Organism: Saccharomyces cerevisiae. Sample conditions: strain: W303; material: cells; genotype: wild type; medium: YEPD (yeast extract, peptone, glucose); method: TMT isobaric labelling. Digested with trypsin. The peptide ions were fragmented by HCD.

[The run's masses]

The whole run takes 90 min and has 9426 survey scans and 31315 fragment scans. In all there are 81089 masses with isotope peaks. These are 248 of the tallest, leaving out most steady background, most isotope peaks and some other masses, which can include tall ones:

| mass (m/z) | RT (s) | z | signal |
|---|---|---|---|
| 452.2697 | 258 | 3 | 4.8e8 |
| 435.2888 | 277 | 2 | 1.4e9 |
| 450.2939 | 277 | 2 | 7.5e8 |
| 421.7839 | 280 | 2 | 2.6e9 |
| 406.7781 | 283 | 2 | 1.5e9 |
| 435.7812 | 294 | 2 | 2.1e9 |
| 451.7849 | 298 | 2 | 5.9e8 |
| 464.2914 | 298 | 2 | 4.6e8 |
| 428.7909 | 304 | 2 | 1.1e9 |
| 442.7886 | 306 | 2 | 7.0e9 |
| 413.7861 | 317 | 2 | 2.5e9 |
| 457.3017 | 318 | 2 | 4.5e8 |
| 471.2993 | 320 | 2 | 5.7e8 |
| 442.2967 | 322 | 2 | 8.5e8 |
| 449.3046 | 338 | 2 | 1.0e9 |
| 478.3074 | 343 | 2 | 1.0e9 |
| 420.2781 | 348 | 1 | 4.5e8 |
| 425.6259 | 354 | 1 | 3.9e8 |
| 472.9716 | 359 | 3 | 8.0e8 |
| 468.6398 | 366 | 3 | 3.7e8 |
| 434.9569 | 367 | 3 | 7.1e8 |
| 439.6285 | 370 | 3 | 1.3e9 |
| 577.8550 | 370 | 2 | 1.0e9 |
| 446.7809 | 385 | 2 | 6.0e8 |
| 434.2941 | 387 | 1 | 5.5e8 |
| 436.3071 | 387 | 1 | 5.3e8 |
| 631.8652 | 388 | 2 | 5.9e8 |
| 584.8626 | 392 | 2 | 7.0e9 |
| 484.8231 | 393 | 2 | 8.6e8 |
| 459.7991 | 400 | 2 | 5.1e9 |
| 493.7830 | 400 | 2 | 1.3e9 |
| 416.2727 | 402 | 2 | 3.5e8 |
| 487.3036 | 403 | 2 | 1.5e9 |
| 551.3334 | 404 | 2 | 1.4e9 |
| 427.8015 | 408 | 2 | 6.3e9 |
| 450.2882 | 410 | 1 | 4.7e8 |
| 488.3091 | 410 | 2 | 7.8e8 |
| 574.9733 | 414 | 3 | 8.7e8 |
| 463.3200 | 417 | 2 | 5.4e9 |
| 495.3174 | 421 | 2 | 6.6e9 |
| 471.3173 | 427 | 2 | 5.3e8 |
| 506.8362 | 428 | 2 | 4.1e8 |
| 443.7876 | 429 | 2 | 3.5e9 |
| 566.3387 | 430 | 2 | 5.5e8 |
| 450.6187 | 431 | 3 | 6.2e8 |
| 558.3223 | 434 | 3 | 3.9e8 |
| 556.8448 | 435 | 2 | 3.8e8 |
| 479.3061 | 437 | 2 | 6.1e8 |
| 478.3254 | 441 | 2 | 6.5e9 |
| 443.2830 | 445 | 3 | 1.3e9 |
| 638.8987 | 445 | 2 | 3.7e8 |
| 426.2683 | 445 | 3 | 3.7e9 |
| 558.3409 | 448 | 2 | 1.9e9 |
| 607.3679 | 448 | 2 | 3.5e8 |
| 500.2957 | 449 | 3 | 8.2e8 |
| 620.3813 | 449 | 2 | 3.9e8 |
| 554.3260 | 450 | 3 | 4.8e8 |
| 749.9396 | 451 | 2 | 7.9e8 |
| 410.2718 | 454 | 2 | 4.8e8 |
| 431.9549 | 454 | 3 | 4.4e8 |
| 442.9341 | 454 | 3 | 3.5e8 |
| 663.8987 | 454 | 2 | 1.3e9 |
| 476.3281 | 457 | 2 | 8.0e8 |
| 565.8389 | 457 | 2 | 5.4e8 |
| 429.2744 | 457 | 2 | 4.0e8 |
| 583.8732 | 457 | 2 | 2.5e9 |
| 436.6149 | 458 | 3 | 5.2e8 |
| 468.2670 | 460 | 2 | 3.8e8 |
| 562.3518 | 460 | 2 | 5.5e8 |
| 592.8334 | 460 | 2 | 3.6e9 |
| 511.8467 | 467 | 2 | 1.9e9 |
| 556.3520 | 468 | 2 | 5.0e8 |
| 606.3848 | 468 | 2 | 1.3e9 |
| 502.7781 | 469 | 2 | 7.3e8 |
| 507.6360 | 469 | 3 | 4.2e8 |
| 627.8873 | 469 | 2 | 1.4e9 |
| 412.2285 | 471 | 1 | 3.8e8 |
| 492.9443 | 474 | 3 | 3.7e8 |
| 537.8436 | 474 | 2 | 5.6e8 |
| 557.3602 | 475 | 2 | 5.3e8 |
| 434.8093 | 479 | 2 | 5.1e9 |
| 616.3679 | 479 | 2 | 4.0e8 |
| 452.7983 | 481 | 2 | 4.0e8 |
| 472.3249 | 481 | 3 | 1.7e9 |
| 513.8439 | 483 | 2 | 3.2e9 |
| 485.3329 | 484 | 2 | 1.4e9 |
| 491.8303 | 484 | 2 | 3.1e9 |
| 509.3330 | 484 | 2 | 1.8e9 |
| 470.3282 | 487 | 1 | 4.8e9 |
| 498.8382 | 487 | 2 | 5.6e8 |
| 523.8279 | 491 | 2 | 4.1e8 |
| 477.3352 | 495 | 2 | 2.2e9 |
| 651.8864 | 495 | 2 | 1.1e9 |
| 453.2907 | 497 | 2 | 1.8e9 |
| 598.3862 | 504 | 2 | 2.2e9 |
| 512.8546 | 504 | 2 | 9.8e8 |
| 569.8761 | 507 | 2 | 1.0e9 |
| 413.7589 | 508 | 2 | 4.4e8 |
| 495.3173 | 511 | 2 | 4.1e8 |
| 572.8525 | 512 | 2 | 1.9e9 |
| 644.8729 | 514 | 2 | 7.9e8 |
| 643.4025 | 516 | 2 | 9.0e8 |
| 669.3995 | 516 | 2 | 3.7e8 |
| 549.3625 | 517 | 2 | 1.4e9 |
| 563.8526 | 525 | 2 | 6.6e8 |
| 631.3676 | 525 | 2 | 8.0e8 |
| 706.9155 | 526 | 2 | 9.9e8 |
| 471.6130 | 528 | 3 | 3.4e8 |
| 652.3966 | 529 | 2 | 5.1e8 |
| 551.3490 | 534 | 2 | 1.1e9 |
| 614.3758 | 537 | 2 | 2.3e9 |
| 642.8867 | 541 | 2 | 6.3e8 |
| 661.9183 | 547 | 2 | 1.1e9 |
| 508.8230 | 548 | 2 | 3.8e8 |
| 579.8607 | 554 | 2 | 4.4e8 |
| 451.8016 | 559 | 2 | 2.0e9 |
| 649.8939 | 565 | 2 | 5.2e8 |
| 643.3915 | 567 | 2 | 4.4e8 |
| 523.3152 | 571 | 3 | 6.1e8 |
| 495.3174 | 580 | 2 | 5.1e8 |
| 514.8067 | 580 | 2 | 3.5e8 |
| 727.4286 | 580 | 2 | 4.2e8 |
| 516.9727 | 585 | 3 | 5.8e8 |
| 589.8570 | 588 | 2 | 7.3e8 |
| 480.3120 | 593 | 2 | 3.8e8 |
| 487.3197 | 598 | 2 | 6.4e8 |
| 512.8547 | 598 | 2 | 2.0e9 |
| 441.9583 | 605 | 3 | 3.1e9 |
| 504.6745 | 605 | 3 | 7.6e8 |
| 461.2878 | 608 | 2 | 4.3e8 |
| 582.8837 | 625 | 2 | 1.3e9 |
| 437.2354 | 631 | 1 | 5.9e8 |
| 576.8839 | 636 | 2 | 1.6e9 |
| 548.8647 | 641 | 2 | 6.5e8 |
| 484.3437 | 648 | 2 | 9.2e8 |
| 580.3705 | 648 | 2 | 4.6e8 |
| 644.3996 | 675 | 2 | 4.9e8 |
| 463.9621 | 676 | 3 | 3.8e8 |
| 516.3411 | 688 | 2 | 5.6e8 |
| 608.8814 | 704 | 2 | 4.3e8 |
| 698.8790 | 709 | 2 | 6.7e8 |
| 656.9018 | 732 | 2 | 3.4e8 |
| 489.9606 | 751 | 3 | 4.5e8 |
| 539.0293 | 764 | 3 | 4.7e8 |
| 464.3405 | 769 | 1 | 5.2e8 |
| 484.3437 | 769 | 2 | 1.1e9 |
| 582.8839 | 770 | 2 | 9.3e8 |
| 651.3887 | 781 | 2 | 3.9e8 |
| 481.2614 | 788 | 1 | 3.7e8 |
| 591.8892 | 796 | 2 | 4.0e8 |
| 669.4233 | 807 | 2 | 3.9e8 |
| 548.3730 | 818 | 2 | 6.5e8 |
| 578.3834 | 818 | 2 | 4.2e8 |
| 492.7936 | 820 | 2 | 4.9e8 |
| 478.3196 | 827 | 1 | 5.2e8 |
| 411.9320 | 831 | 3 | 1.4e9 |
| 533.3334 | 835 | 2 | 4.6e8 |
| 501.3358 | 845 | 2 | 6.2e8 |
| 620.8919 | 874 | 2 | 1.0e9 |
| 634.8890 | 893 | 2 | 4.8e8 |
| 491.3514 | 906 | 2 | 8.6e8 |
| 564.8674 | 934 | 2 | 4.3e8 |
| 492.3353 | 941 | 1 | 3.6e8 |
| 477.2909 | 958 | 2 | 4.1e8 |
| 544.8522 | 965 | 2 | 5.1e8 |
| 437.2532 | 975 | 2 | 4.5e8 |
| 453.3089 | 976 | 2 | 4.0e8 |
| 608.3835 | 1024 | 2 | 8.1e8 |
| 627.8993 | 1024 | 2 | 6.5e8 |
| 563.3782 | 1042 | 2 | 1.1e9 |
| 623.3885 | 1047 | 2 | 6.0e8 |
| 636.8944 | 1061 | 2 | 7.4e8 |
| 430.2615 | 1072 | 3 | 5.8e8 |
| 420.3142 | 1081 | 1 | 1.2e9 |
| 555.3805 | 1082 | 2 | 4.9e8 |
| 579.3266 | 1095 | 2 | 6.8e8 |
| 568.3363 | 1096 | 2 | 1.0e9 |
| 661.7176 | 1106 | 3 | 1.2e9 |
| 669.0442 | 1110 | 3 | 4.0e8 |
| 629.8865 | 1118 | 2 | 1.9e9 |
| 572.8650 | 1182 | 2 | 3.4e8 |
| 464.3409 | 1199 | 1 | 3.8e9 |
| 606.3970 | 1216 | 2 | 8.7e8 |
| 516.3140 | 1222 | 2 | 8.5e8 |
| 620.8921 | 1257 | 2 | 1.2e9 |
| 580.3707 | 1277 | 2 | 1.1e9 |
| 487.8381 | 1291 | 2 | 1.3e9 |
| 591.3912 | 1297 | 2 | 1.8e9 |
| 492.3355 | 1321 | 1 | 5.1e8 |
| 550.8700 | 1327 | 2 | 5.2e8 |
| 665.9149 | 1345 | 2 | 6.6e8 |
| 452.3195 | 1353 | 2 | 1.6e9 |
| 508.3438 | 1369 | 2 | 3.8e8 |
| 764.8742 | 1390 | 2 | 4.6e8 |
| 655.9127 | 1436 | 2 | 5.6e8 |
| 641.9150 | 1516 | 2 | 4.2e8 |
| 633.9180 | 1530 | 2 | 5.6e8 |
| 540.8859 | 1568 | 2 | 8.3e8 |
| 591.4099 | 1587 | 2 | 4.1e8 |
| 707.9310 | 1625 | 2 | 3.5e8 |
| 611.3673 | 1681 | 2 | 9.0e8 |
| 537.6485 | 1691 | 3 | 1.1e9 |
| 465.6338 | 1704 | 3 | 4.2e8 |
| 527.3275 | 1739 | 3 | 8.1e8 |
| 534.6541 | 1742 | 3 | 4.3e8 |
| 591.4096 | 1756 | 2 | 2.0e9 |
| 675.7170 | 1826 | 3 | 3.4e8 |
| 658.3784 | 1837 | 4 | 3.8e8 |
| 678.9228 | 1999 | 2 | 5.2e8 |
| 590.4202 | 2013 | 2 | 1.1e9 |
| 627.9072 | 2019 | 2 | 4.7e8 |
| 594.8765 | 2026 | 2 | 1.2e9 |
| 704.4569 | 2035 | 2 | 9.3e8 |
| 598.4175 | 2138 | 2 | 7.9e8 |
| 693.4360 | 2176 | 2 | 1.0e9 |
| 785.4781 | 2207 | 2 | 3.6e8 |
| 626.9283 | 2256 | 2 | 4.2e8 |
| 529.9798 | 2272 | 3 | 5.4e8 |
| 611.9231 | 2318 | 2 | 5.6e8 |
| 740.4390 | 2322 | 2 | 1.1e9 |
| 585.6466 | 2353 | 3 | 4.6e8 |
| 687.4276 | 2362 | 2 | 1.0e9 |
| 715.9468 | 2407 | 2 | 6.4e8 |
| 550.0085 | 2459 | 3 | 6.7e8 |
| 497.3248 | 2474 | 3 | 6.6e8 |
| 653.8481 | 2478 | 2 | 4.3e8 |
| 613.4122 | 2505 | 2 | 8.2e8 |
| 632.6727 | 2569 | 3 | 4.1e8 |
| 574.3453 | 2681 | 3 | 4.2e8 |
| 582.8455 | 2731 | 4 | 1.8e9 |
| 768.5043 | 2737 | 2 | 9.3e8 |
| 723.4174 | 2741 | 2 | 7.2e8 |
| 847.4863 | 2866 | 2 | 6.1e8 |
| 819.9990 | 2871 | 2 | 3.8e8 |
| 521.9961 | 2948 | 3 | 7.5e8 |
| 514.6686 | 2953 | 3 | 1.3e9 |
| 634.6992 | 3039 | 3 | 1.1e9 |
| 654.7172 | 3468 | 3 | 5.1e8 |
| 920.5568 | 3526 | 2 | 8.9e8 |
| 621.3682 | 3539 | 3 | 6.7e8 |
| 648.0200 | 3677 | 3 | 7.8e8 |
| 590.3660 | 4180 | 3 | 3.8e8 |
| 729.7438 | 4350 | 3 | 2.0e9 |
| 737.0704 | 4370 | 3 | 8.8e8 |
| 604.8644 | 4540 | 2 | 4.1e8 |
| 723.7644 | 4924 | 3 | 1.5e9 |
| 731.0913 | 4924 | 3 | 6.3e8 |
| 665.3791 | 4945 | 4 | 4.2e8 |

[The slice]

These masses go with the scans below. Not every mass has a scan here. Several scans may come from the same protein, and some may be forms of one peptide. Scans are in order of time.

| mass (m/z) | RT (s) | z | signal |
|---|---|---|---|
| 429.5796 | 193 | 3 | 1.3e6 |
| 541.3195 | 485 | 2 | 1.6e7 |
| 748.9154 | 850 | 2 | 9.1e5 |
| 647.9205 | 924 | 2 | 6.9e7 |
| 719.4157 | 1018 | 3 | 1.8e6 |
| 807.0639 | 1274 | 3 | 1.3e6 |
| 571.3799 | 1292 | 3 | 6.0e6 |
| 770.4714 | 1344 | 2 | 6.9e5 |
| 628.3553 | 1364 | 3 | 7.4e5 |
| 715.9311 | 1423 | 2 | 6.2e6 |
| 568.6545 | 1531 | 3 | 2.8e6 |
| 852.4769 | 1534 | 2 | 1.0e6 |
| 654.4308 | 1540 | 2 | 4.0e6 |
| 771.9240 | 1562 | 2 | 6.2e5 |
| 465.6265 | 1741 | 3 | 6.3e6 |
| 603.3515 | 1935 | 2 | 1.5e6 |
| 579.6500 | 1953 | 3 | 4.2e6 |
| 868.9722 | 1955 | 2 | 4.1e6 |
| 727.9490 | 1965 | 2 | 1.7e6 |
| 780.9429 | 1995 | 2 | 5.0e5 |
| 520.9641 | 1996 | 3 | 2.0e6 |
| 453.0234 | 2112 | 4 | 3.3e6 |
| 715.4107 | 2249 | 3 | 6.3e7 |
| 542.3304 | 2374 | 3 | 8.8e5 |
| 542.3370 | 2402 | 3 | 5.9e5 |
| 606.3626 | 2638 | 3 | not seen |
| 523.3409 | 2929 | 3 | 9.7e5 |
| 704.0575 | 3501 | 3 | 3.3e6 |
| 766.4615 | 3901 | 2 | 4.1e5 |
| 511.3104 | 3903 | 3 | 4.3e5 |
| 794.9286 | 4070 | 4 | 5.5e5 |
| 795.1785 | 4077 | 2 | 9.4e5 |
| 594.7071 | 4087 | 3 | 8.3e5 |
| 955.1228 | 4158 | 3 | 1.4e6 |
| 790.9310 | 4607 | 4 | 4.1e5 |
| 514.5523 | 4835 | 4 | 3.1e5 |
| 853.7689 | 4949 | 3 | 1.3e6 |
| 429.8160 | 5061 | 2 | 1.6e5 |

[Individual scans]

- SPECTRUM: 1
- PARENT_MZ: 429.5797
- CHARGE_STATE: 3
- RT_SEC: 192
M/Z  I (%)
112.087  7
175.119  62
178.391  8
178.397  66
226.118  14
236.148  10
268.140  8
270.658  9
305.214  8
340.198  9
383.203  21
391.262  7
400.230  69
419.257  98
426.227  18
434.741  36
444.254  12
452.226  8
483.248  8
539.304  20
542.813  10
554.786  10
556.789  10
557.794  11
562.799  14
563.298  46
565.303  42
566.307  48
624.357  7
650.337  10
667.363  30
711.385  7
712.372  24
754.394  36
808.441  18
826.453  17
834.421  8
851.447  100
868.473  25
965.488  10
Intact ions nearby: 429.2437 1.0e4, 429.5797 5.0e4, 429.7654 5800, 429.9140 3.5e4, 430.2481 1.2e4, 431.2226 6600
Matched peaks:
175.119: y1
400.230: y3
868.473: y7
434.741: y7++
419.257: b1
444.254: b5++
383.203: y3-NH3
539.304: y4-NH3
667.363: y5-NH3
754.394: y6-NH3
851.447: y7-NH3
426.227: y7-NH3++
391.262: a1
226.118: internal PQ
566.307: internal PSQRP
112.087: imm. R-NH3
305.214: tag ion
Proposed sequence: [TMTpro]-NPSQRPQR (confidence 0.90)
Protein: Small ribosomal subunit protein eS10B (RPS10B, P46784)

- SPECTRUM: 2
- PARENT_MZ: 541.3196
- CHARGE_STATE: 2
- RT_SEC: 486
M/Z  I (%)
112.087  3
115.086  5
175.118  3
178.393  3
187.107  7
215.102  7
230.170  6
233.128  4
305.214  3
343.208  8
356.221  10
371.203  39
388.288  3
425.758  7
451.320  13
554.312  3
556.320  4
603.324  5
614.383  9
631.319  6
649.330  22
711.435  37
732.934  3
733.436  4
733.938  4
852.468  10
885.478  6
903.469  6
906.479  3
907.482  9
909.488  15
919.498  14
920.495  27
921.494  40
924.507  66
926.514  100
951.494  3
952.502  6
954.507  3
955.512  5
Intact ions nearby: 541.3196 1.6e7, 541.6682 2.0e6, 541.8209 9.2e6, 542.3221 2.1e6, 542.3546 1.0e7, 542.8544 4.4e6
Matched peaks: no assignments
Proposed sequence: unassigned

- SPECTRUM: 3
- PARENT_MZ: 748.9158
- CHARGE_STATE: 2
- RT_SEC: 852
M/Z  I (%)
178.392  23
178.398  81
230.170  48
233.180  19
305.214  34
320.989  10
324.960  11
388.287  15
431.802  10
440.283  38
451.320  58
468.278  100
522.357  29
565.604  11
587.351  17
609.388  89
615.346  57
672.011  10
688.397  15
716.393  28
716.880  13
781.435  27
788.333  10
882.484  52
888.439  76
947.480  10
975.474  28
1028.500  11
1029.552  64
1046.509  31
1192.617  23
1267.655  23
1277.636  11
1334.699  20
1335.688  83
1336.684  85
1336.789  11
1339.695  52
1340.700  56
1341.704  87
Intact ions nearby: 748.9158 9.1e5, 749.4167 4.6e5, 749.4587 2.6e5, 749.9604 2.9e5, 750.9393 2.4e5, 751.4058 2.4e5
Matched peaks:
451.320: y1
522.357: y2
609.388: y3
781.435: y5
882.484: y6
1029.552: y7
468.278: b1
615.346: b2
716.393: b3
888.439: b5
975.474: b6
1046.509: b7
1028.500: b7-H2O
440.283: a1
587.351: a2
688.397: a3
947.480: a6
305.214: tag ion
Proposed sequence: [TMTpro]-YFTGDSAK[TMTpro] (confidence 0.99)
Protein: RNA polymerase II nuclear localization protein IWR1 (IWR1, Q07532)

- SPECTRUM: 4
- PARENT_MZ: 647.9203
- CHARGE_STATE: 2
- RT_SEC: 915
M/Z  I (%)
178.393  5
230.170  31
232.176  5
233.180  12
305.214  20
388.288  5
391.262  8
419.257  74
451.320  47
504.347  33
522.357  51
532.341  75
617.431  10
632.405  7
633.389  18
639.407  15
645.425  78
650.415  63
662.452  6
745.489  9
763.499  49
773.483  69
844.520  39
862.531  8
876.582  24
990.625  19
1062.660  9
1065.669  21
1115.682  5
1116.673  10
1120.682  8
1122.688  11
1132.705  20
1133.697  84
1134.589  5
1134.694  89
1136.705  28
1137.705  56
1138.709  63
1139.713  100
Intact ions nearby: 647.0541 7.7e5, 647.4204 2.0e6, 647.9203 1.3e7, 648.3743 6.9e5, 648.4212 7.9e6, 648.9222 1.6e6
Matched peaks:
451.320: y1
522.357: y2
650.415: y4
763.499: y5
876.582: y6
419.257: b1
532.341: b2
645.425: b3
773.483: b5
844.520: b6
632.405: y4-H2O
633.389: y4-NH3
391.262: a1
504.347: a2
617.431: a3
745.489: a5
639.407: parent-NH3++
305.214: tag ion
Proposed sequence: [TMTpro]-NLIAGAK[TMTpro] (confidence 0.35)

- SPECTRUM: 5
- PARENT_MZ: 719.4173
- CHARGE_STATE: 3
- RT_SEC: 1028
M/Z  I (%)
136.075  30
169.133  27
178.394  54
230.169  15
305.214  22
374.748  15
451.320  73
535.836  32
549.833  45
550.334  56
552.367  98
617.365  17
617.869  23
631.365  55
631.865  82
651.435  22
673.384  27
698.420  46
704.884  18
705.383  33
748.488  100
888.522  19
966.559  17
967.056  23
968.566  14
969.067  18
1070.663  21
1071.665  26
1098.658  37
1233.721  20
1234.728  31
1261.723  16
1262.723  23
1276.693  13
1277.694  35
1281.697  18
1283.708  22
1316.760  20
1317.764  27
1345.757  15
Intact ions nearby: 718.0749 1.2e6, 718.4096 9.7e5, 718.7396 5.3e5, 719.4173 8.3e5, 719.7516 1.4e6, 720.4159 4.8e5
Matched peaks:
451.320: y1
552.367: y2
651.435: y3
748.488: y4
374.748: y4++
888.522: b6
1098.658: b8
549.833: b8++
1261.723: b9
631.365: b9++
704.884: b10++
705.383: y10-NH3++
1070.663: a8
1233.721: a9
136.075: imm. Y
305.214: tag ion
550.334: b8++ M+1
631.865: b9++ M+1
1071.665: a8 M+1
1262.723: b9 M+1
Proposed sequence: [TMTpro]-RPATASPLYM[Oxidation]PVTK[TMTpro] (confidence 0.99)
Protein: Large ribosomal subunit protein uL1m (MRPL1, Q04599)

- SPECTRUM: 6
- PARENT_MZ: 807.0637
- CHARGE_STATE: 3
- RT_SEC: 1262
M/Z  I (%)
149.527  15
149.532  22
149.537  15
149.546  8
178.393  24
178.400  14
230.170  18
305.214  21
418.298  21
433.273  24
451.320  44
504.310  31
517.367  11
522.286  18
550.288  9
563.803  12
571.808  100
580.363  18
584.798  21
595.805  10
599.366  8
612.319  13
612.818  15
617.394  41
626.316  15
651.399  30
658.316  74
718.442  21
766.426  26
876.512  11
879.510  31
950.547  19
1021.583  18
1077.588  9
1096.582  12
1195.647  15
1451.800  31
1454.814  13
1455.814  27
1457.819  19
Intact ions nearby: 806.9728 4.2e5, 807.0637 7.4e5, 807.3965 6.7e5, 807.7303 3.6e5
Matched peaks: no assignments
Proposed sequence: none found

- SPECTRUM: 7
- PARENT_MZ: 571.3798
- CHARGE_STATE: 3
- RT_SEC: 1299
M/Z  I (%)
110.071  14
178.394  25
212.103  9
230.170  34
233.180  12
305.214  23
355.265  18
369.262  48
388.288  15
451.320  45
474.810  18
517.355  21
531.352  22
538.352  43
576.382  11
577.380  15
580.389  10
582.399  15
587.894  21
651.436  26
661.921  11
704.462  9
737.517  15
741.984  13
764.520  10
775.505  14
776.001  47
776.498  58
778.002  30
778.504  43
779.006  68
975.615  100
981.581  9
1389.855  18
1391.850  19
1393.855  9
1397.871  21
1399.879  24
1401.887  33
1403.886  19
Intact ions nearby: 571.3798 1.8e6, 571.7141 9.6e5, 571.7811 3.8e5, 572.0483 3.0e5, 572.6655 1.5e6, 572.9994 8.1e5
Matched peaks:
451.320: y1
538.352: y2
651.436: y3
764.520: y4
975.615: y6
737.517: b1
369.262: b1++
474.810: b3++
531.352: b4++
587.894: b5++
305.214: tag ion
Proposed sequence: [TMTpro]-K[TMTpro]PNILSK[TMTpro] (confidence 0.99)
Protein: Large ribosomal subunit protein uL1m (MRPL1, Q04599)

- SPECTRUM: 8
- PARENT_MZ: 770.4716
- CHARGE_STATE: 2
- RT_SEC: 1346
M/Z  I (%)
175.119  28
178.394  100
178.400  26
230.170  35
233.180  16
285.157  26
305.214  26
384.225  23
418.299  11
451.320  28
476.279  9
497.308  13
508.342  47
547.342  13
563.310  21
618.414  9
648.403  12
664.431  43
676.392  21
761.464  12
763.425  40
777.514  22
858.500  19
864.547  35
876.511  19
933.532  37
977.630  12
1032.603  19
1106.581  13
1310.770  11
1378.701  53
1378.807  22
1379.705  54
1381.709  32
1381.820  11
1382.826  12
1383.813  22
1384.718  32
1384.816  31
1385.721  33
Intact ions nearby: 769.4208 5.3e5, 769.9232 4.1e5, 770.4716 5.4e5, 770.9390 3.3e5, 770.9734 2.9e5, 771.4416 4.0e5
Matched peaks:
451.320: y1
508.342: y2
664.431: y4
777.514: y5
864.547: y6
977.630: y7
476.279: b2
563.310: b3
676.392: b4
763.425: b5
876.511: b6
933.532: b7
1032.603: b8
858.500: b6-H2O
648.403: a4
761.464: parent-H2O++
305.214: tag ion
Proposed sequence: [TMTpro]-GNSISIGVGK[TMTpro] (confidence 0.99)
Protein: Large ribosomal subunit protein uL1m (MRPL1, Q04599)

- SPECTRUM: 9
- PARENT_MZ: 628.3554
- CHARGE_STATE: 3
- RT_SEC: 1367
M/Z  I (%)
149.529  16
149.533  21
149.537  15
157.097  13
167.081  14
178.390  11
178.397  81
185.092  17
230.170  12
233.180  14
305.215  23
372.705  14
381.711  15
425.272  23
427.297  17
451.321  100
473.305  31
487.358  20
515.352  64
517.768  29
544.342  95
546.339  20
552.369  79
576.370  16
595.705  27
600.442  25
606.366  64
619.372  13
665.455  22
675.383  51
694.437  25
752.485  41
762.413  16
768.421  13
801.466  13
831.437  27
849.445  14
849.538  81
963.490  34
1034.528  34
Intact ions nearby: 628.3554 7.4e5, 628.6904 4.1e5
Matched peaks:
451.321: y1
552.369: y2
665.455: y3
752.485: y4
849.538: y5
425.272: y5++
473.305: b2
544.342: b3
675.383: b4
762.413: b5
849.445: b6
963.490: b7
1034.528: b8
831.437: b6-H2O
157.097: internal PS-CO
167.081: internal PS-H2O
185.092: internal PS
305.215: tag ion
Proposed sequence: [TMTpro]-PAAMSSNAPSLTK[TMTpro] (confidence 0.99)
Protein: Large ribosomal subunit protein uL1m (MRPL1, Q04599)

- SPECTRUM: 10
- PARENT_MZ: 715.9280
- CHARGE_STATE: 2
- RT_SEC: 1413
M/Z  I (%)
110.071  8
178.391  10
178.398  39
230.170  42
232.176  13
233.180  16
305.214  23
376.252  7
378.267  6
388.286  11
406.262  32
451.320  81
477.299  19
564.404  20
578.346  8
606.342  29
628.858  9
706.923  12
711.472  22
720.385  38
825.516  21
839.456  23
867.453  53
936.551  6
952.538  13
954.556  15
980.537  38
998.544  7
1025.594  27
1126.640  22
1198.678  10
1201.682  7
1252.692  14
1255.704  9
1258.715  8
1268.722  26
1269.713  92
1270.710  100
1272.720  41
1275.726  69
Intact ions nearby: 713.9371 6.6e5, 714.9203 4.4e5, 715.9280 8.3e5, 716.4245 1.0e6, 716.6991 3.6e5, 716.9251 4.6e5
Matched peaks:
451.320: y1
564.404: y2
711.472: y3
825.516: y4
954.556: y5
1025.594: y6
406.262: b1
477.299: b2
606.342: b3
720.385: b4
867.453: b5
980.537: b6
936.551: y5-H2O
378.267: a1
578.346: a3
839.456: a5
952.538: a6
706.923: parent-H2O++
305.214: tag ion
Proposed sequence: [TMTpro]-TAENFLK[TMTpro] (confidence 0.99)
Protein: Peptidyl-prolyl cis-trans isomerase CPR6 (CPR6, P53691)

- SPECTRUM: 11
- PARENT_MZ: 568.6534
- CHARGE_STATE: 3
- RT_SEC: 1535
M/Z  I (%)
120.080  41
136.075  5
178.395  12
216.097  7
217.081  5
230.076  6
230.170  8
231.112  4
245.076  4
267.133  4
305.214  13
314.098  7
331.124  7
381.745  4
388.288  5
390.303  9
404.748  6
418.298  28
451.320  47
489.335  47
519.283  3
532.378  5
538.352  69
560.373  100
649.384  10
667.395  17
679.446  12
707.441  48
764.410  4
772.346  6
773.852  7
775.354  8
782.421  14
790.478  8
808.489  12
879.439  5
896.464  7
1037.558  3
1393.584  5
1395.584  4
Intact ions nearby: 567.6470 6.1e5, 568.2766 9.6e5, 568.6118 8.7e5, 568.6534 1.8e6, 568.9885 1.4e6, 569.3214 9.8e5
Matched peaks:
451.320: y1
538.352: y2
667.395: y3
782.421: y4
896.464: y5
418.298: b1
489.335: b2
560.373: b3
707.441: b4
808.489: b5
1037.558: b7
649.384: y3-H2O
764.410: y4-H2O
879.439: y5-NH3
790.478: b5-H2O
390.303: a1
532.378: a3
679.446: a4
216.097: internal TN
217.081: internal ES
230.076: internal ND
245.076: internal DE
331.124: internal TND
120.080: imm. F
305.214: tag ion
Proposed sequence: [TMTpro]-IAAFTNDESK[TMTpro] (confidence 0.99)
Protein: Large ribosomal subunit protein uL1m (MRPL1, Q04599)

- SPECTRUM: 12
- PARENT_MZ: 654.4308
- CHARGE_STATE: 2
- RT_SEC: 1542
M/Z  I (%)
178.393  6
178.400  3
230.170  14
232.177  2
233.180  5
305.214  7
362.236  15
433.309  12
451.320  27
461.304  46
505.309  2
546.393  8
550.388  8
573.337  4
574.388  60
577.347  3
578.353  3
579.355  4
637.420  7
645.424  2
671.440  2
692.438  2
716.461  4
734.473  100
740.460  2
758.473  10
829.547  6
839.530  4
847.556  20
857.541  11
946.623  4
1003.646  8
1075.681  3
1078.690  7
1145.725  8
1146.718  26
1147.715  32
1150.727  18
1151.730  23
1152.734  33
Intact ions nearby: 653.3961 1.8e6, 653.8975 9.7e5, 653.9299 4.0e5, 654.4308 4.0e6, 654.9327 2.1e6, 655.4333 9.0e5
Matched peaks:
451.320: y1
550.388: y2
637.420: y3
734.473: y4
847.556: y5
946.623: y6
362.236: b1
461.304: b2
574.388: b3
671.440: b4
758.473: b5
857.541: b6
716.461: y4-H2O
829.547: y5-H2O
740.460: b5-H2O
839.530: b6-H2O
433.309: a2
546.393: a3
645.424: parent-H2O++
305.214: tag ion
Proposed sequence: [TMTpro]-GVLPSVK[TMTpro] (confidence 0.99)
Protein: Large ribosomal subunit protein uL1m (MRPL1, Q04599)

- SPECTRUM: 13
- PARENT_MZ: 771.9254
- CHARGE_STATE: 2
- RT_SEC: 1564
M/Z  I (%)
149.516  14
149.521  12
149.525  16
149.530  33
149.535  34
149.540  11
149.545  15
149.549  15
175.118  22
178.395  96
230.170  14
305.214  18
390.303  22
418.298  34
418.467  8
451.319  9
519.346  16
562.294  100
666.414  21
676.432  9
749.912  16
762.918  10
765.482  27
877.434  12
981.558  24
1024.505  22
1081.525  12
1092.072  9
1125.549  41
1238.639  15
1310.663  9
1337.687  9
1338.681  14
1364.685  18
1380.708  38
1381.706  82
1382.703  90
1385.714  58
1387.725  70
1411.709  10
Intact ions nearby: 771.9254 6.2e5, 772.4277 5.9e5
Matched peaks:
175.118: y1
562.294: y5
877.434: y8
1024.505: y9
1125.549: y10
418.298: b1
519.346: b2
666.414: b3
765.482: b4
981.558: b6
390.303: a1
762.918: parent-H2O++
305.214: tag ion
Proposed sequence: [TMTpro]-LTFVTDTNTAR (confidence 0.99)
Protein: Putative zinc metalloproteinase YIL108W (YIL108W, P40483)

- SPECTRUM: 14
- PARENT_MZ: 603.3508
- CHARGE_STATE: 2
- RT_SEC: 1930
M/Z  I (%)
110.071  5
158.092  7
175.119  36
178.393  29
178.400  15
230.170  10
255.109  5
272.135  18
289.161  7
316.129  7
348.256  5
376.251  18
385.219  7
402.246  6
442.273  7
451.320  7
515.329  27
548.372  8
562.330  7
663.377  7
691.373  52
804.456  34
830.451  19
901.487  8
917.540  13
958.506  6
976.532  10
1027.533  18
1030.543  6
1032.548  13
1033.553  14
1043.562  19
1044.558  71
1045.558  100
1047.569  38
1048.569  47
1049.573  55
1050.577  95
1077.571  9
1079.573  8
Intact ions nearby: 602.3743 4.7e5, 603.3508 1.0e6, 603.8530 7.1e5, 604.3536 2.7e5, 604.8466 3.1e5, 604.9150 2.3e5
Matched peaks:
175.119: y1
289.161: y2
402.246: y3
515.329: y4
830.451: y6
376.251: b1
562.330: b2
691.373: b3
804.456: b4
917.540: b5
158.092: y1-NH3
272.135: y2-NH3
385.219: y3-NH3
348.256: a1
663.377: a3
Proposed sequence: [TMTpro]-AWEILNR (confidence 0.99)
Protein: Protein PTI1 (PTI1, P39927)

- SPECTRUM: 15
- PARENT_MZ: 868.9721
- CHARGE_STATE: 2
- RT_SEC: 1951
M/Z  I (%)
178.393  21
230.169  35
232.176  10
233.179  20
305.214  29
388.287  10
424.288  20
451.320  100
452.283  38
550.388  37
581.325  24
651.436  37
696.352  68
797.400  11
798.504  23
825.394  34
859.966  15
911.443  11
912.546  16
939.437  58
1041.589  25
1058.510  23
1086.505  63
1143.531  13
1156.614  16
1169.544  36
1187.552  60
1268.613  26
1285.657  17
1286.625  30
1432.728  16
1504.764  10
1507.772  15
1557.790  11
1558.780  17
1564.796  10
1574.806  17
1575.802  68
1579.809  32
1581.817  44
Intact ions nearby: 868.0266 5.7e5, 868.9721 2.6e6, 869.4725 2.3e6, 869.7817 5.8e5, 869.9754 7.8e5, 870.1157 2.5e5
Matched peaks:
451.320: y1
550.388: y2
651.436: y3
798.504: y4
912.546: y5
1041.589: y6
1156.614: y7
1285.657: y8
452.283: b1
581.325: b2
696.352: b3
825.394: b4
939.437: b5
1086.505: b6
1187.552: b7
1286.625: b8
1169.544: b7-H2O
1268.613: b8-H2O
424.288: a1
797.400: a4
911.443: a5
1058.510: a6
859.966: parent-H2O++
305.214: tag ion
Proposed sequence: [TMTpro]-FEDENFTVK[TMTpro] (confidence 0.99)
Protein: Peptidyl-prolyl cis-trans isomerase CPR6 (CPR6, P53691)

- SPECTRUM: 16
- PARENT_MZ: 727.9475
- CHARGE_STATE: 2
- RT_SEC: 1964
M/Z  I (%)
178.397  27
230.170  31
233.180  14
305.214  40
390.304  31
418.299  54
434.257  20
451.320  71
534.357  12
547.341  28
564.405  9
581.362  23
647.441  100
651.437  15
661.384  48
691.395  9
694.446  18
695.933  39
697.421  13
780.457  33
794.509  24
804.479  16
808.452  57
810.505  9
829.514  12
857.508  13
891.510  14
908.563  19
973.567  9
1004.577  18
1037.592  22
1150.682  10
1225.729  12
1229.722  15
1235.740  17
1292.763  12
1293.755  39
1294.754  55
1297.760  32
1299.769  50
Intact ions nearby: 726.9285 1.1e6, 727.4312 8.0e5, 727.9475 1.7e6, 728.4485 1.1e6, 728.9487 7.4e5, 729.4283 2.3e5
Matched peaks:
451.320: y1
647.441: y3
794.509: y4
1037.592: y6
418.299: b1
547.341: b2
661.384: b3
808.452: b4
1004.577: b6
390.304: a1
780.457: a4
305.214: tag ion
Proposed sequence: [TMTpro]-IENFPVK[TMTpro] (confidence 0.98)
Protein: Protein PTI1 (PTI1, P39927)

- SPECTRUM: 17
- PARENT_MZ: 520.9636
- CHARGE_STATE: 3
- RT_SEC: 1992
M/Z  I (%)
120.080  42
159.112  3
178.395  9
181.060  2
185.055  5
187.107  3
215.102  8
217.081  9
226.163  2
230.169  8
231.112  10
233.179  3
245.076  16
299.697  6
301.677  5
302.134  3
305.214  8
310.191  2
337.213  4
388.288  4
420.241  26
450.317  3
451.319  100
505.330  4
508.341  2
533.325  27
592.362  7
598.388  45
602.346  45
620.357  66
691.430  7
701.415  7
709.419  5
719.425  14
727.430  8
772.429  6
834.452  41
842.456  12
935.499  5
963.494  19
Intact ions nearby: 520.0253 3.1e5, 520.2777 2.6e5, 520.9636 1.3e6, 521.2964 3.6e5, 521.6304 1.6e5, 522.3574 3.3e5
Matched peaks:
451.319: y1
226.163: y1++
598.388: y2
299.697: y2++
727.430: y3
842.456: y4
420.241: b1
533.325: b2
620.357: b3
719.425: b4
834.452: b5
963.494: b6
709.419: y3-H2O
602.346: b3-H2O
701.415: b4-H2O
505.330: a2
592.362: a3
691.430: a4
935.499: a6
159.112: internal SV-CO
187.107: internal SV
215.102: internal VD
217.081: internal DE-CO
245.076: internal DE
302.134: internal SVD
120.080: imm. F
305.214: tag ion
Proposed sequence: [TMTpro]-DLSVDEFK[TMTpro] (confidence 0.99)
Protein: APC/C-CDH1 modulator 1 (ACM1, Q08981)

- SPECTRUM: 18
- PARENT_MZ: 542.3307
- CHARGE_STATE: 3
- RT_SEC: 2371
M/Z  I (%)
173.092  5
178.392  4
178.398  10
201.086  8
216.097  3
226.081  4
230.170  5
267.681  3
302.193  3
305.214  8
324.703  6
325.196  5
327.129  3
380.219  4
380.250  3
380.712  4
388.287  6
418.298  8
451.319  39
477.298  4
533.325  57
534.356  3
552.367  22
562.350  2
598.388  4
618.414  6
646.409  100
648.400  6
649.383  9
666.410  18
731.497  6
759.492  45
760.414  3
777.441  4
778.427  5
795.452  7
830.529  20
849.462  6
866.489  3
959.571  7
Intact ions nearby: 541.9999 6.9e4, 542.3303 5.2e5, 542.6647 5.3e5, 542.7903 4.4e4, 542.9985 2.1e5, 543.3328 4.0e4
Matched peaks:
451.319: y1
552.367: y2
666.410: y3
795.452: y4
866.489: y5
418.298: b1
533.325: b2
646.409: b3
759.492: b4
830.529: b5
959.571: b6
534.356: y2-H2O
267.681: y2-H2O++
648.400: y3-H2O
649.383: y3-NH3
324.703: y3-H2O++
325.196: y3-NH3++
777.441: y4-H2O
778.427: y4-NH3
849.462: y5-NH3
618.414: a3
731.497: a4
173.092: internal AE-CO
201.086: internal AE
216.097: internal NT
305.214: tag ion
Proposed sequence: [TMTpro]-IDLLAENTK[TMTpro] (confidence 0.99)
Protein: Cytochrome c oxidase assembly factor 1 (COA1, P40452)

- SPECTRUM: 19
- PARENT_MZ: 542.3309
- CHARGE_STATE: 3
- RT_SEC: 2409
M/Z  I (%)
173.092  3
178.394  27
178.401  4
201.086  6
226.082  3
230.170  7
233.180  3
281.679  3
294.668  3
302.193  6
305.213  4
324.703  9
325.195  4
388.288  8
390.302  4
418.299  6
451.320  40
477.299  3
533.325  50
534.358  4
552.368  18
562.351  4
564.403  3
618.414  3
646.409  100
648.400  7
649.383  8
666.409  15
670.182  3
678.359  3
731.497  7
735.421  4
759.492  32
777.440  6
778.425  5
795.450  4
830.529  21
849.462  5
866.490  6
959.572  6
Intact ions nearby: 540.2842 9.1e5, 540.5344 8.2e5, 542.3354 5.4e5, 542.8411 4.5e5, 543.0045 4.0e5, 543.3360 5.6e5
The same precursor as scan 18. The peaks in common include that scan's b4, b5, b6, y1, y2, y3, y4 and y5.
Matched peaks:
451.320: y1
552.368: y2
666.409: y3
795.450: y4
866.490: y5
418.299: b1
533.325: b2
646.409: b3
759.492: b4
830.529: b5
959.572: b6
534.358: y2-H2O
648.400: y3-H2O
649.383: y3-NH3
324.703: y3-H2O++
325.195: y3-NH3++
777.440: y4-H2O
778.425: y4-NH3
849.462: y5-NH3
390.302: a1
618.414: a3
731.497: a4
173.092: internal AE-CO
201.086: internal AE
305.213: tag ion
Proposed sequence: [TMTpro]-IDLLAENTK[TMTpro] (confidence 0.99)
Protein: Cytochrome c oxidase assembly factor 1 (COA1, P40452)

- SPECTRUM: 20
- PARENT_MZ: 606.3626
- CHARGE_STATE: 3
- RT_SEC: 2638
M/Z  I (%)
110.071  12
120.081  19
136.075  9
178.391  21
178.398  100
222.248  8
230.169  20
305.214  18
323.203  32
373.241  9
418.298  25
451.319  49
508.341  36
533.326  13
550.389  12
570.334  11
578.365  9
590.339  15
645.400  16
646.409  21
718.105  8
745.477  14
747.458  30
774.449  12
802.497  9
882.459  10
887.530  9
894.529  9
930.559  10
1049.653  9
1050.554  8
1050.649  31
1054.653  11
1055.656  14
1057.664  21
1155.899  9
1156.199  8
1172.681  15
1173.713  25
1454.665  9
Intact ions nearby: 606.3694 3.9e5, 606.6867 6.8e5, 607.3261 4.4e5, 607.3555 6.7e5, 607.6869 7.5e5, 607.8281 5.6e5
Matched peaks:
451.319: y1
508.341: y2
645.400: y3
323.203: y3++
774.449: y4
887.530: y5
418.298: b1
533.326: b2
646.409: b3
745.477: b4
802.497: b5
930.559: b6
1172.681: b8
110.071: imm. H
305.214: tag ion
Proposed sequence: [TMTpro]-LDLVGQLEHGK[TMTpro] (confidence 0.99)
Protein: Enhancer of translation termination 1 (ETT1, Q08421)

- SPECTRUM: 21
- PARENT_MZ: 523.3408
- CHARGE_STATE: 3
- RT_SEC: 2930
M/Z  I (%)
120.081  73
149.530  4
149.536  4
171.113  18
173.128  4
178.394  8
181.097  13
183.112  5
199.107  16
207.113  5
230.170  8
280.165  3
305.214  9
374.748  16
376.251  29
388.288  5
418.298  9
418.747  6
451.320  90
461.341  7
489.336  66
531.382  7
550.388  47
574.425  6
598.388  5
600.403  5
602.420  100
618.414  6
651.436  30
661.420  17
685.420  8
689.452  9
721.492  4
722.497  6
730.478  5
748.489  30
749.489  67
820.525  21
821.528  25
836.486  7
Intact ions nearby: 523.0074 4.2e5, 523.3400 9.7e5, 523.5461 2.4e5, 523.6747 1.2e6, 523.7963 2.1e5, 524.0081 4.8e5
Matched peaks:
451.320: y1
550.388: y2
651.436: y3
748.489: y4
374.748: y4++
376.251: b1
489.336: b2
602.420: b3
749.489: b4
820.525: b5
730.478: y4-H2O
461.341: a2
574.425: a3
721.492: a4
171.113: internal PT-CO
181.097: internal PT-H2O
199.107: internal PT
120.081: imm. F
305.214: tag ion
Proposed sequence: [TMTpro]-AIIFAPTVK[TMTpro] (confidence 0.99)
Protein: ATP-dependent RNA helicase MSS116, mitochondrial (MSS116, P15424)

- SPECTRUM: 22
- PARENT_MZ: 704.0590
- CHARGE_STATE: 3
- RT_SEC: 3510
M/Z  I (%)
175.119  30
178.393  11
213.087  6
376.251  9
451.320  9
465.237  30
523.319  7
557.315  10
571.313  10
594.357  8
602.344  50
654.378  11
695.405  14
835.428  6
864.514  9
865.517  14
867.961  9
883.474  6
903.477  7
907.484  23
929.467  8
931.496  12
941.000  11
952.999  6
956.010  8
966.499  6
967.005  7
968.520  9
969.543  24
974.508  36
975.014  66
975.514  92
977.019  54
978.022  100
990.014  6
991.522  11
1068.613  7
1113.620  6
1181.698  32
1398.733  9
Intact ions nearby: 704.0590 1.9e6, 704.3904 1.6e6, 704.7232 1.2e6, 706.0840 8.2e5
Matched peaks:
175.119: y1
969.543: y9
1068.613: y10
1181.698: y11
867.961: y16++
376.251: b1
523.319: b2
594.357: b3
695.405: b4
929.467: b6
1398.733: y13-NH3
Proposed sequence: [TMTpro]-AFATPDIVPALQSQVAR plus a sodium ion in place of a proton (+21.982 Da), site not determined (confidence 0.90)
Protein: Large ribosomal subunit protein uL1m (MRPL1, Q04599)

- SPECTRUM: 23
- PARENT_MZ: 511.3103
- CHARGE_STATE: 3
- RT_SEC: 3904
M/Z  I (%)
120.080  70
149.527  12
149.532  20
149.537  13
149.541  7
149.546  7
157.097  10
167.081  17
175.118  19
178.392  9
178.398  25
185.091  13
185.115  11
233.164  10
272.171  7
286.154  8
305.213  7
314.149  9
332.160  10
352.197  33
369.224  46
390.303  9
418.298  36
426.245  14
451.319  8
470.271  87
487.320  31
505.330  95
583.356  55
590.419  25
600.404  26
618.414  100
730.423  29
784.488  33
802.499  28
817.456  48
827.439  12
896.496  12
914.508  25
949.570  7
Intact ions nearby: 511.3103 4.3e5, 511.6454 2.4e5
Matched peaks:
175.118: y1
272.171: y2
369.224: y3
185.115: y3++
470.271: y4
583.356: y5
730.423: y6
817.456: y7
914.508: y8
418.298: b1
505.330: b2
618.414: b3
802.499: b5
949.570: b6
352.197: y3-NH3
896.496: y8-H2O
487.320: b2-H2O
600.404: b3-H2O
784.488: b5-H2O
390.303: a1
590.419: a3
157.097: internal PS-CO
167.081: internal PS-H2O
185.091: internal PS
314.149: internal PSF-H2O
332.160: internal PSF
120.080: imm. F
305.213: tag ion
Proposed sequence: [TMTpro]-ISLPSFITPPR (confidence 0.99)
Protein: APC/C-CDH1 modulator 1 (ACM1, Q08981)

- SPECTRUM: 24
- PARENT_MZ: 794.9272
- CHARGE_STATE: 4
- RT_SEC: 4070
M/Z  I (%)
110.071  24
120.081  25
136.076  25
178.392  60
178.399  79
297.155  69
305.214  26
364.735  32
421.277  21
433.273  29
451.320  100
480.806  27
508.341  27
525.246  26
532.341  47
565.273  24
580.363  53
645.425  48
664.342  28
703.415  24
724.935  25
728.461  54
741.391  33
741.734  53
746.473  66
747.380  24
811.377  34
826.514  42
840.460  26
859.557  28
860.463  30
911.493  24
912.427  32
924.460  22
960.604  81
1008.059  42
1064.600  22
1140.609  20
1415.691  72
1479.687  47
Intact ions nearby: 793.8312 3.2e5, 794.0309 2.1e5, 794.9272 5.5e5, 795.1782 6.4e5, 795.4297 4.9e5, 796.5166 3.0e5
Matched peaks:
565.273: y4
664.342: y5
811.377: y6
924.460: y7
1479.687: y12
433.273: b1
532.341: b2
645.425: b3
746.473: b4
859.557: b5
960.604: b6
747.380: y6-CH4SO
860.463: y7-CH4SO
1415.691: y12-CH4SO
728.461: b4-H2O
297.155: internal PAQ
120.081: imm. F
305.214: tag ion
Proposed sequence: [TMTpro]-QVLTLTPAQIQSLPSDQQLM[Oxidation]VENFR (confidence 0.90)
Protein: Protein PTI1 (PTI1, P39927)

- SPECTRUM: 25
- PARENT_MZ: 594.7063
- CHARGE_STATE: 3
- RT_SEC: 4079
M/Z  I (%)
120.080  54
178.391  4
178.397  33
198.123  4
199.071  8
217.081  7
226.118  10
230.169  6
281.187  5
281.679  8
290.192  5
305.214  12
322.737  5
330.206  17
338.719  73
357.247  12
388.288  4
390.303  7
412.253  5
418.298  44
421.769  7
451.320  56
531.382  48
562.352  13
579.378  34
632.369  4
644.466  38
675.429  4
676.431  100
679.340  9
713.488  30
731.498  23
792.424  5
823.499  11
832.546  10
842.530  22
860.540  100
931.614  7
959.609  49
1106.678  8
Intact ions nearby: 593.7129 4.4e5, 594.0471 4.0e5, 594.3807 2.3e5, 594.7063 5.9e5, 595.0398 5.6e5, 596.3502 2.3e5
Matched peaks:
451.320: y1
579.378: y2
290.192: y2++
676.431: y3
338.719: y3++
823.499: y4
412.253: y4++
418.298: b1
531.382: b2
644.466: b3
731.498: b4
860.540: b5
959.609: b6
1106.678: b7
562.352: y2-NH3
281.679: y2-NH3++
330.206: y3-NH3++
713.488: b4-H2O
842.530: b5-H2O
390.303: a1
832.546: a5
931.614: a6
198.123: internal PQ-CO
199.071: internal SE-H2O
217.081: internal SE
226.118: internal PQ
120.080: imm. F
305.214: tag ion
Proposed sequence: [TMTpro]-IILSEVFPQK[TMTpro] (confidence 0.99)
Protein: 2-(3-amino-3-carboxypropyl)histidine synthase subunit 1 (DPH1, P40487)

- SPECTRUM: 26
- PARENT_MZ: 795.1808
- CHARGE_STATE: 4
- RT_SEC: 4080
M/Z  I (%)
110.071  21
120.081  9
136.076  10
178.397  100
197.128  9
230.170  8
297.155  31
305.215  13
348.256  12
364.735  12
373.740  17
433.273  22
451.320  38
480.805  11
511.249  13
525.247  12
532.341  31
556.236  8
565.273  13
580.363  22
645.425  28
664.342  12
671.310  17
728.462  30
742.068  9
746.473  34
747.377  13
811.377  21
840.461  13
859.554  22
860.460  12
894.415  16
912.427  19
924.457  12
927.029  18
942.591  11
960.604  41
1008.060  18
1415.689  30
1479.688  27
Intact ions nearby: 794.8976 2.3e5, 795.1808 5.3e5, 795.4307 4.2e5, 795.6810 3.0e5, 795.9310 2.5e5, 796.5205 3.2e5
Matched peaks:
565.273: y4
664.342: y5
811.377: y6
924.457: y7
1479.688: y12
433.273: b1
532.341: b2
645.425: b3
746.473: b4
859.554: b5
960.604: b6
747.377: y6-CH4SO
860.460: y7-CH4SO
1415.689: y12-CH4SO
728.462: b4-H2O
942.591: b6-H2O
297.155: internal PAQ
556.236: internal PSDQQ
120.081: imm. F
305.215: tag ion
Proposed sequence: [TMTpro]-QVLTLTPAQIQSLPSDQQLM[Oxidation]VENFR isolated at M+1 (confidence 0.90)
Protein: Protein PTI1 (PTI1, P39927)

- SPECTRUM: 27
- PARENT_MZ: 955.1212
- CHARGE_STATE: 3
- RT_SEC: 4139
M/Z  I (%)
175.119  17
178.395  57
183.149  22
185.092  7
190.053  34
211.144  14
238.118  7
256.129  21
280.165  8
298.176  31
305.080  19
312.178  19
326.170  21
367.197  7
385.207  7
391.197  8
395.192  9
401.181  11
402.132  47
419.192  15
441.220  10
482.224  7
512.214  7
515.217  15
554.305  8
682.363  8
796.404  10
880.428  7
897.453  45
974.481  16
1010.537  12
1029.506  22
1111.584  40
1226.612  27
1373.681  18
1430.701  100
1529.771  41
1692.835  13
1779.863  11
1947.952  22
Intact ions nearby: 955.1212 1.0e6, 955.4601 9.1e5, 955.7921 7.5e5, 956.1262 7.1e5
Matched peaks:
175.119: y1
312.178: y2
441.220: y3
554.305: y4
682.363: y5
796.404: y6
897.453: y7
1010.537: y8
1111.584: y9
1226.612: y10
1373.681: y11
1430.701: y12
1529.771: y13
1692.835: y14
1779.863: y15
1947.952: y17
974.481: y17++
190.053: b1
305.080: b2
402.132: b3
515.217: b4
880.428: y7-NH3
1029.506: y18-H2O++
183.149: internal PL-CO
211.144: internal PL
238.118: internal PAS-H2O
256.129: internal PAS
280.165: internal PLS-H2O
298.176: internal PLS
326.170: internal DPL
385.207: internal PLSS
419.192: internal PASY
Proposed sequence: [Acetyl]-M[Oxidation]DPLSSVQPASYVGFDTITNQIEHR (confidence 0.99)
Protein: Cell division control protein 10 (CDC10, P25342)

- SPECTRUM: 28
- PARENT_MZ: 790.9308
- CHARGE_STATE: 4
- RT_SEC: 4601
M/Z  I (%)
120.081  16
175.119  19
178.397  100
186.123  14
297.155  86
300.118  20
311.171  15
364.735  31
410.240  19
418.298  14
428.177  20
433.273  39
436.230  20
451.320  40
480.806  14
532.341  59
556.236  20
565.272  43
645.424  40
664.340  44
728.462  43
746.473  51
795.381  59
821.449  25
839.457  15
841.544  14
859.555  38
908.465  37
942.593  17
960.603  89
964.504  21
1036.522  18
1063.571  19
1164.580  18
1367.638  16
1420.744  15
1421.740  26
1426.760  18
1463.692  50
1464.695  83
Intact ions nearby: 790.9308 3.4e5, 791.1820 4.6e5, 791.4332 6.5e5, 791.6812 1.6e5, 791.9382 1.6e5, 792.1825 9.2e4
Relative to scan 24, the neutral mass is about 15.99 Da lighter. The peaks in common include that scan's b1, b2, b3, b4, b5, b6, y4 and y5. Shifted by that mass: that scan's y6 to 795.381, y7 to 908.465, y12 to 1463.692.
Matched peaks:
175.119: y1
436.230: y3
565.272: y4
664.340: y5
795.381: y6
908.465: y7
1036.522: y8
1164.580: y9
1463.692: y12
433.273: b1
532.341: b2
645.424: b3
746.473: b4
859.555: b5
960.603: b6
728.462: b4-H2O
841.544: b5-H2O
942.593: b6-H2O
297.155: internal PAQ
300.118: internal PSD
410.240: internal PAQI
428.177: internal PSDQ
556.236: internal PSDQQ
120.081: imm. F
1464.695: y12 M+1
Proposed sequence: [TMTpro]-QVLTLTPAQIQSLPSDQQLMVENFR (confidence 0.99)
Protein: Protein PTI1 (PTI1, P39927)

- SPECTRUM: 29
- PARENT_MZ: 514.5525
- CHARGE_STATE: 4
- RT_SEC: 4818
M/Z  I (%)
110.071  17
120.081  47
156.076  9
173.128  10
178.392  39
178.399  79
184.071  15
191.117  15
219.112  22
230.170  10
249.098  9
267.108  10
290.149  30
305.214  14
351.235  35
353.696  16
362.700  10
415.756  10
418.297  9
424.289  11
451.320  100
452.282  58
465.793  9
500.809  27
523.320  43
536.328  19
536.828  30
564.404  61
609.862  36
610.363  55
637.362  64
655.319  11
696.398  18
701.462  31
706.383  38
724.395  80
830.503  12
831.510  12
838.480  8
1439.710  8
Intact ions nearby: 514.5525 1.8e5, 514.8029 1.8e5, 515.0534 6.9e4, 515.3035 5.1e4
Matched peaks:
451.320: y1
564.404: y2
701.462: y3
351.235: y3++
830.503: y4
415.756: y4++
500.809: y6++
536.328: y7++
609.862: y8++
452.282: b1
523.320: b2
637.362: b3
724.395: b4
706.383: b4-H2O
424.289: a1
696.398: a4
191.117: internal FA-CO
219.112: internal FA
249.098: internal EH-H2O
267.108: internal EH
290.149: internal FAA
110.071: imm. H
120.081: imm. F
305.214: tag ion
831.510: y4 M+1
Proposed sequence: [TMTpro]-FANSIFAAVEHIK[TMTpro] (confidence 0.99)
Protein: ATP-dependent RNA helicase MSS116, mitochondrial (MSS116, P15424)

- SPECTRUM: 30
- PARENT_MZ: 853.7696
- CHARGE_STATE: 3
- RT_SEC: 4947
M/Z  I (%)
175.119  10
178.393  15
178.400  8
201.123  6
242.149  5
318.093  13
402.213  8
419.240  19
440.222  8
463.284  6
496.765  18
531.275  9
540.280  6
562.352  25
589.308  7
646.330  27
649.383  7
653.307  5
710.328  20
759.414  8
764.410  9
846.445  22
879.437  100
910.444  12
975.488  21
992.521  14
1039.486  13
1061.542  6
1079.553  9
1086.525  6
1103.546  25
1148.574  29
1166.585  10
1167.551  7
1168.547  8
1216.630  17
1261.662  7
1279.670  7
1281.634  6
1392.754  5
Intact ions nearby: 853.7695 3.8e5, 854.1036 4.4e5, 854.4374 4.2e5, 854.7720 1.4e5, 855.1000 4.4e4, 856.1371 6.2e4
Matched peaks:
175.119: y1
419.240: y3
653.307: y5
710.328: y6
910.444: y8
1039.486: y9
1167.551: y10
463.284: b2
562.352: b3
649.383: b4
764.410: b5
879.437: b6
992.521: b7
1079.553: b8
1166.585: b9
1279.670: b10
1392.754: b11
402.213: y3-NH3
589.308: y5-CH4SO
646.330: y6-CH4SO
759.414: y7-CH4SO
846.445: y8-CH4SO
975.488: y9-CH4SO
1103.546: y10-CH4SO
1216.630: y11-CH4SO
1061.542: b8-H2O
1148.574: b9-H2O
1261.662: b10-H2O
201.123: internal TV
242.149: internal LQ
318.093: internal SDD
1168.547: y10 M+1
Proposed sequence: [TMTpro]-GTVSDDISSLLQESLGSM[Oxidation]PFR (confidence 0.99)
Protein: Large ribosomal subunit protein uL1m (MRPL1, Q04599)

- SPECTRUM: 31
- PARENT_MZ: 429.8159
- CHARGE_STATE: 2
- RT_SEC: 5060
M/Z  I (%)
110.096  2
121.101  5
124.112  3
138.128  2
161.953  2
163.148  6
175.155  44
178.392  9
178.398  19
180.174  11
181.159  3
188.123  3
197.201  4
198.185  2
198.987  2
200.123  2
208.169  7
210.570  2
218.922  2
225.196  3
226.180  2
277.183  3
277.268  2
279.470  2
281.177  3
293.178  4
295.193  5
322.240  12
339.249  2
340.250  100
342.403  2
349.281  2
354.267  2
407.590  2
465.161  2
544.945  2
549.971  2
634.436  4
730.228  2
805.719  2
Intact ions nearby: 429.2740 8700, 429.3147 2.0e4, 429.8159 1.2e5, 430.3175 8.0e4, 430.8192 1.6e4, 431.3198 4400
Matched peaks: no assignments
Proposed sequence: unknown

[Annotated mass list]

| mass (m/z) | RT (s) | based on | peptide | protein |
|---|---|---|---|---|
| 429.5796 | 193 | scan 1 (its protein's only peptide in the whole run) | [TMTpro]-NPSQRPQR | RPS10B (rests on one peptide) |
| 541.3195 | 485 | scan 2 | no label | - |
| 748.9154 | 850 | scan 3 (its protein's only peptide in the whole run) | [TMTpro]-YFTGDSAK[TMTpro] | IWR1 (rests on one peptide) |
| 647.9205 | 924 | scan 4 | [TMTpro]-NLIAGAK[TMTpro] (only a guess) | - |
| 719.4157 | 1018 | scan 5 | [TMTpro]-RPATASPLYM[Oxidation]PVTK[TMTpro] | MRPL1 |
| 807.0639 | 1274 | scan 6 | no label | - |
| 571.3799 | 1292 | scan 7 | [TMTpro]-K[TMTpro]PNILSK[TMTpro] | MRPL1 |
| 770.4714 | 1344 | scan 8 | [TMTpro]-GNSISIGVGK[TMTpro] | MRPL1 |
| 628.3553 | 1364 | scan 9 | [TMTpro]-PAAMSSNAPSLTK[TMTpro] | MRPL1 |
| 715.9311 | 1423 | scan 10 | [TMTpro]-TAENFLK[TMTpro] | CPR6 |
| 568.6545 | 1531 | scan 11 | [TMTpro]-IAAFTNDESK[TMTpro] | MRPL1 |
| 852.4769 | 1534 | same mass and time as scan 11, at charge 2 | [TMTpro]-IAAFTNDESK[TMTpro] | MRPL1 |
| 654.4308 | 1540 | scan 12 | [TMTpro]-GVLPSVK[TMTpro] | MRPL1 |
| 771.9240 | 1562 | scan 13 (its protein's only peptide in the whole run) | [TMTpro]-LTFVTDTNTAR | YIL108W (rests on one peptide) |
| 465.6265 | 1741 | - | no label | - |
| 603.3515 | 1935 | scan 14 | [TMTpro]-AWEILNR | PTI1 |
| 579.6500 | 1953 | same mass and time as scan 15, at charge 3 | [TMTpro]-FEDENFTVK[TMTpro] | CPR6 |
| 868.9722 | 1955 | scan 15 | [TMTpro]-FEDENFTVK[TMTpro] | CPR6 |
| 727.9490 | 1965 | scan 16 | [TMTpro]-IENFPVK[TMTpro] | PTI1 |
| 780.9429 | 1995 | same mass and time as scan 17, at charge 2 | [TMTpro]-DLSVDEFK[TMTpro] | ACM1 |
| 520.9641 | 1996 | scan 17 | [TMTpro]-DLSVDEFK[TMTpro] | ACM1 |
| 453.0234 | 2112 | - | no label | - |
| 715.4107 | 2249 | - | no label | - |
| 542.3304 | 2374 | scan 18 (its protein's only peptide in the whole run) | [TMTpro]-IDLLAENTK[TMTpro] | COA1 (rests on one peptide) |
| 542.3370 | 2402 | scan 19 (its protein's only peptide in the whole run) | [TMTpro]-IDLLAENTK[TMTpro] | COA1 (rests on one peptide) |
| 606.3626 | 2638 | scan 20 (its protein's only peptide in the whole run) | [TMTpro]-LDLVGQLEHGK[TMTpro] | ETT1 (rests on one peptide) |
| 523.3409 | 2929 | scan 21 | [TMTpro]-AIIFAPTVK[TMTpro] | MSS116 |
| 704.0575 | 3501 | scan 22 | [TMTpro]-AFATPDIVPALQSQVAR plus a sodium ion in place of a proton (+21.982 Da), site not determined | MRPL1 |
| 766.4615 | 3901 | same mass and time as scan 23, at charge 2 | [TMTpro]-ISLPSFITPPR | ACM1 |
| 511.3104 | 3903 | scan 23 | [TMTpro]-ISLPSFITPPR | ACM1 |
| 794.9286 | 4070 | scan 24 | [TMTpro]-QVLTLTPAQIQSLPSDQQLM[Oxidation]VENFR | PTI1 |
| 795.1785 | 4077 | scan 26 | [TMTpro]-QVLTLTPAQIQSLPSDQQLM[Oxidation]VENFR isolated at M+1 | PTI1 |
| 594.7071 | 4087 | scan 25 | [TMTpro]-IILSEVFPQK[TMTpro] | DPH1 |
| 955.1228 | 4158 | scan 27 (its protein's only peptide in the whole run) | [Acetyl]-M[Oxidation]DPLSSVQPASYVGFDTITNQIEHR | CDC10 (rests on one peptide) |
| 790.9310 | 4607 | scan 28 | [TMTpro]-QVLTLTPAQIQSLPSDQQLMVENFR | PTI1 |
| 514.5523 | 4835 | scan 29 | [TMTpro]-FANSIFAAVEHIK[TMTpro] | MSS116 |
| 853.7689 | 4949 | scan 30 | [TMTpro]-GTVSDDISSLLQESLGSM[Oxidation]PFR | MRPL1 |
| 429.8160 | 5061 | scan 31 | no label | - |

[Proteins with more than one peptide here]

- Scans 5, 7, 8, 9, 11, 12, 22 and 30: 8 peptides of Large ribosomal subunit protein uL1m (MRPL1, Q04599). These scans cover residues 34-46, 66-79, 128-137, 171-187, 193-199, 201-221, 224-233 and 263-269 of its 285 residues.
- Scans 10 and 15: 2 peptides of Peptidyl-prolyl cis-trans isomerase CPR6 (CPR6, P53691). These scans cover residues 32-38 and 92-100 of its 371 residues.
- Scans 14, 16, 24, 26 and 28: 3 peptides of Protein PTI1 (PTI1, P39927). These scans cover residues 76-89 and 396-420 of its 425 residues.
- Scans 17 and 23: 2 peptides of APC/C-CDH1 modulator 1 (ACM1, Q08981). These scans cover residues 124-131 and 154-164 of its 209 residues.
- Scans 21 and 29: 2 peptides of ATP-dependent RNA helicase MSS116, mitochondrial (MSS116, P15424). These scans cover residues 352-364 and 376-384 of its 664 residues.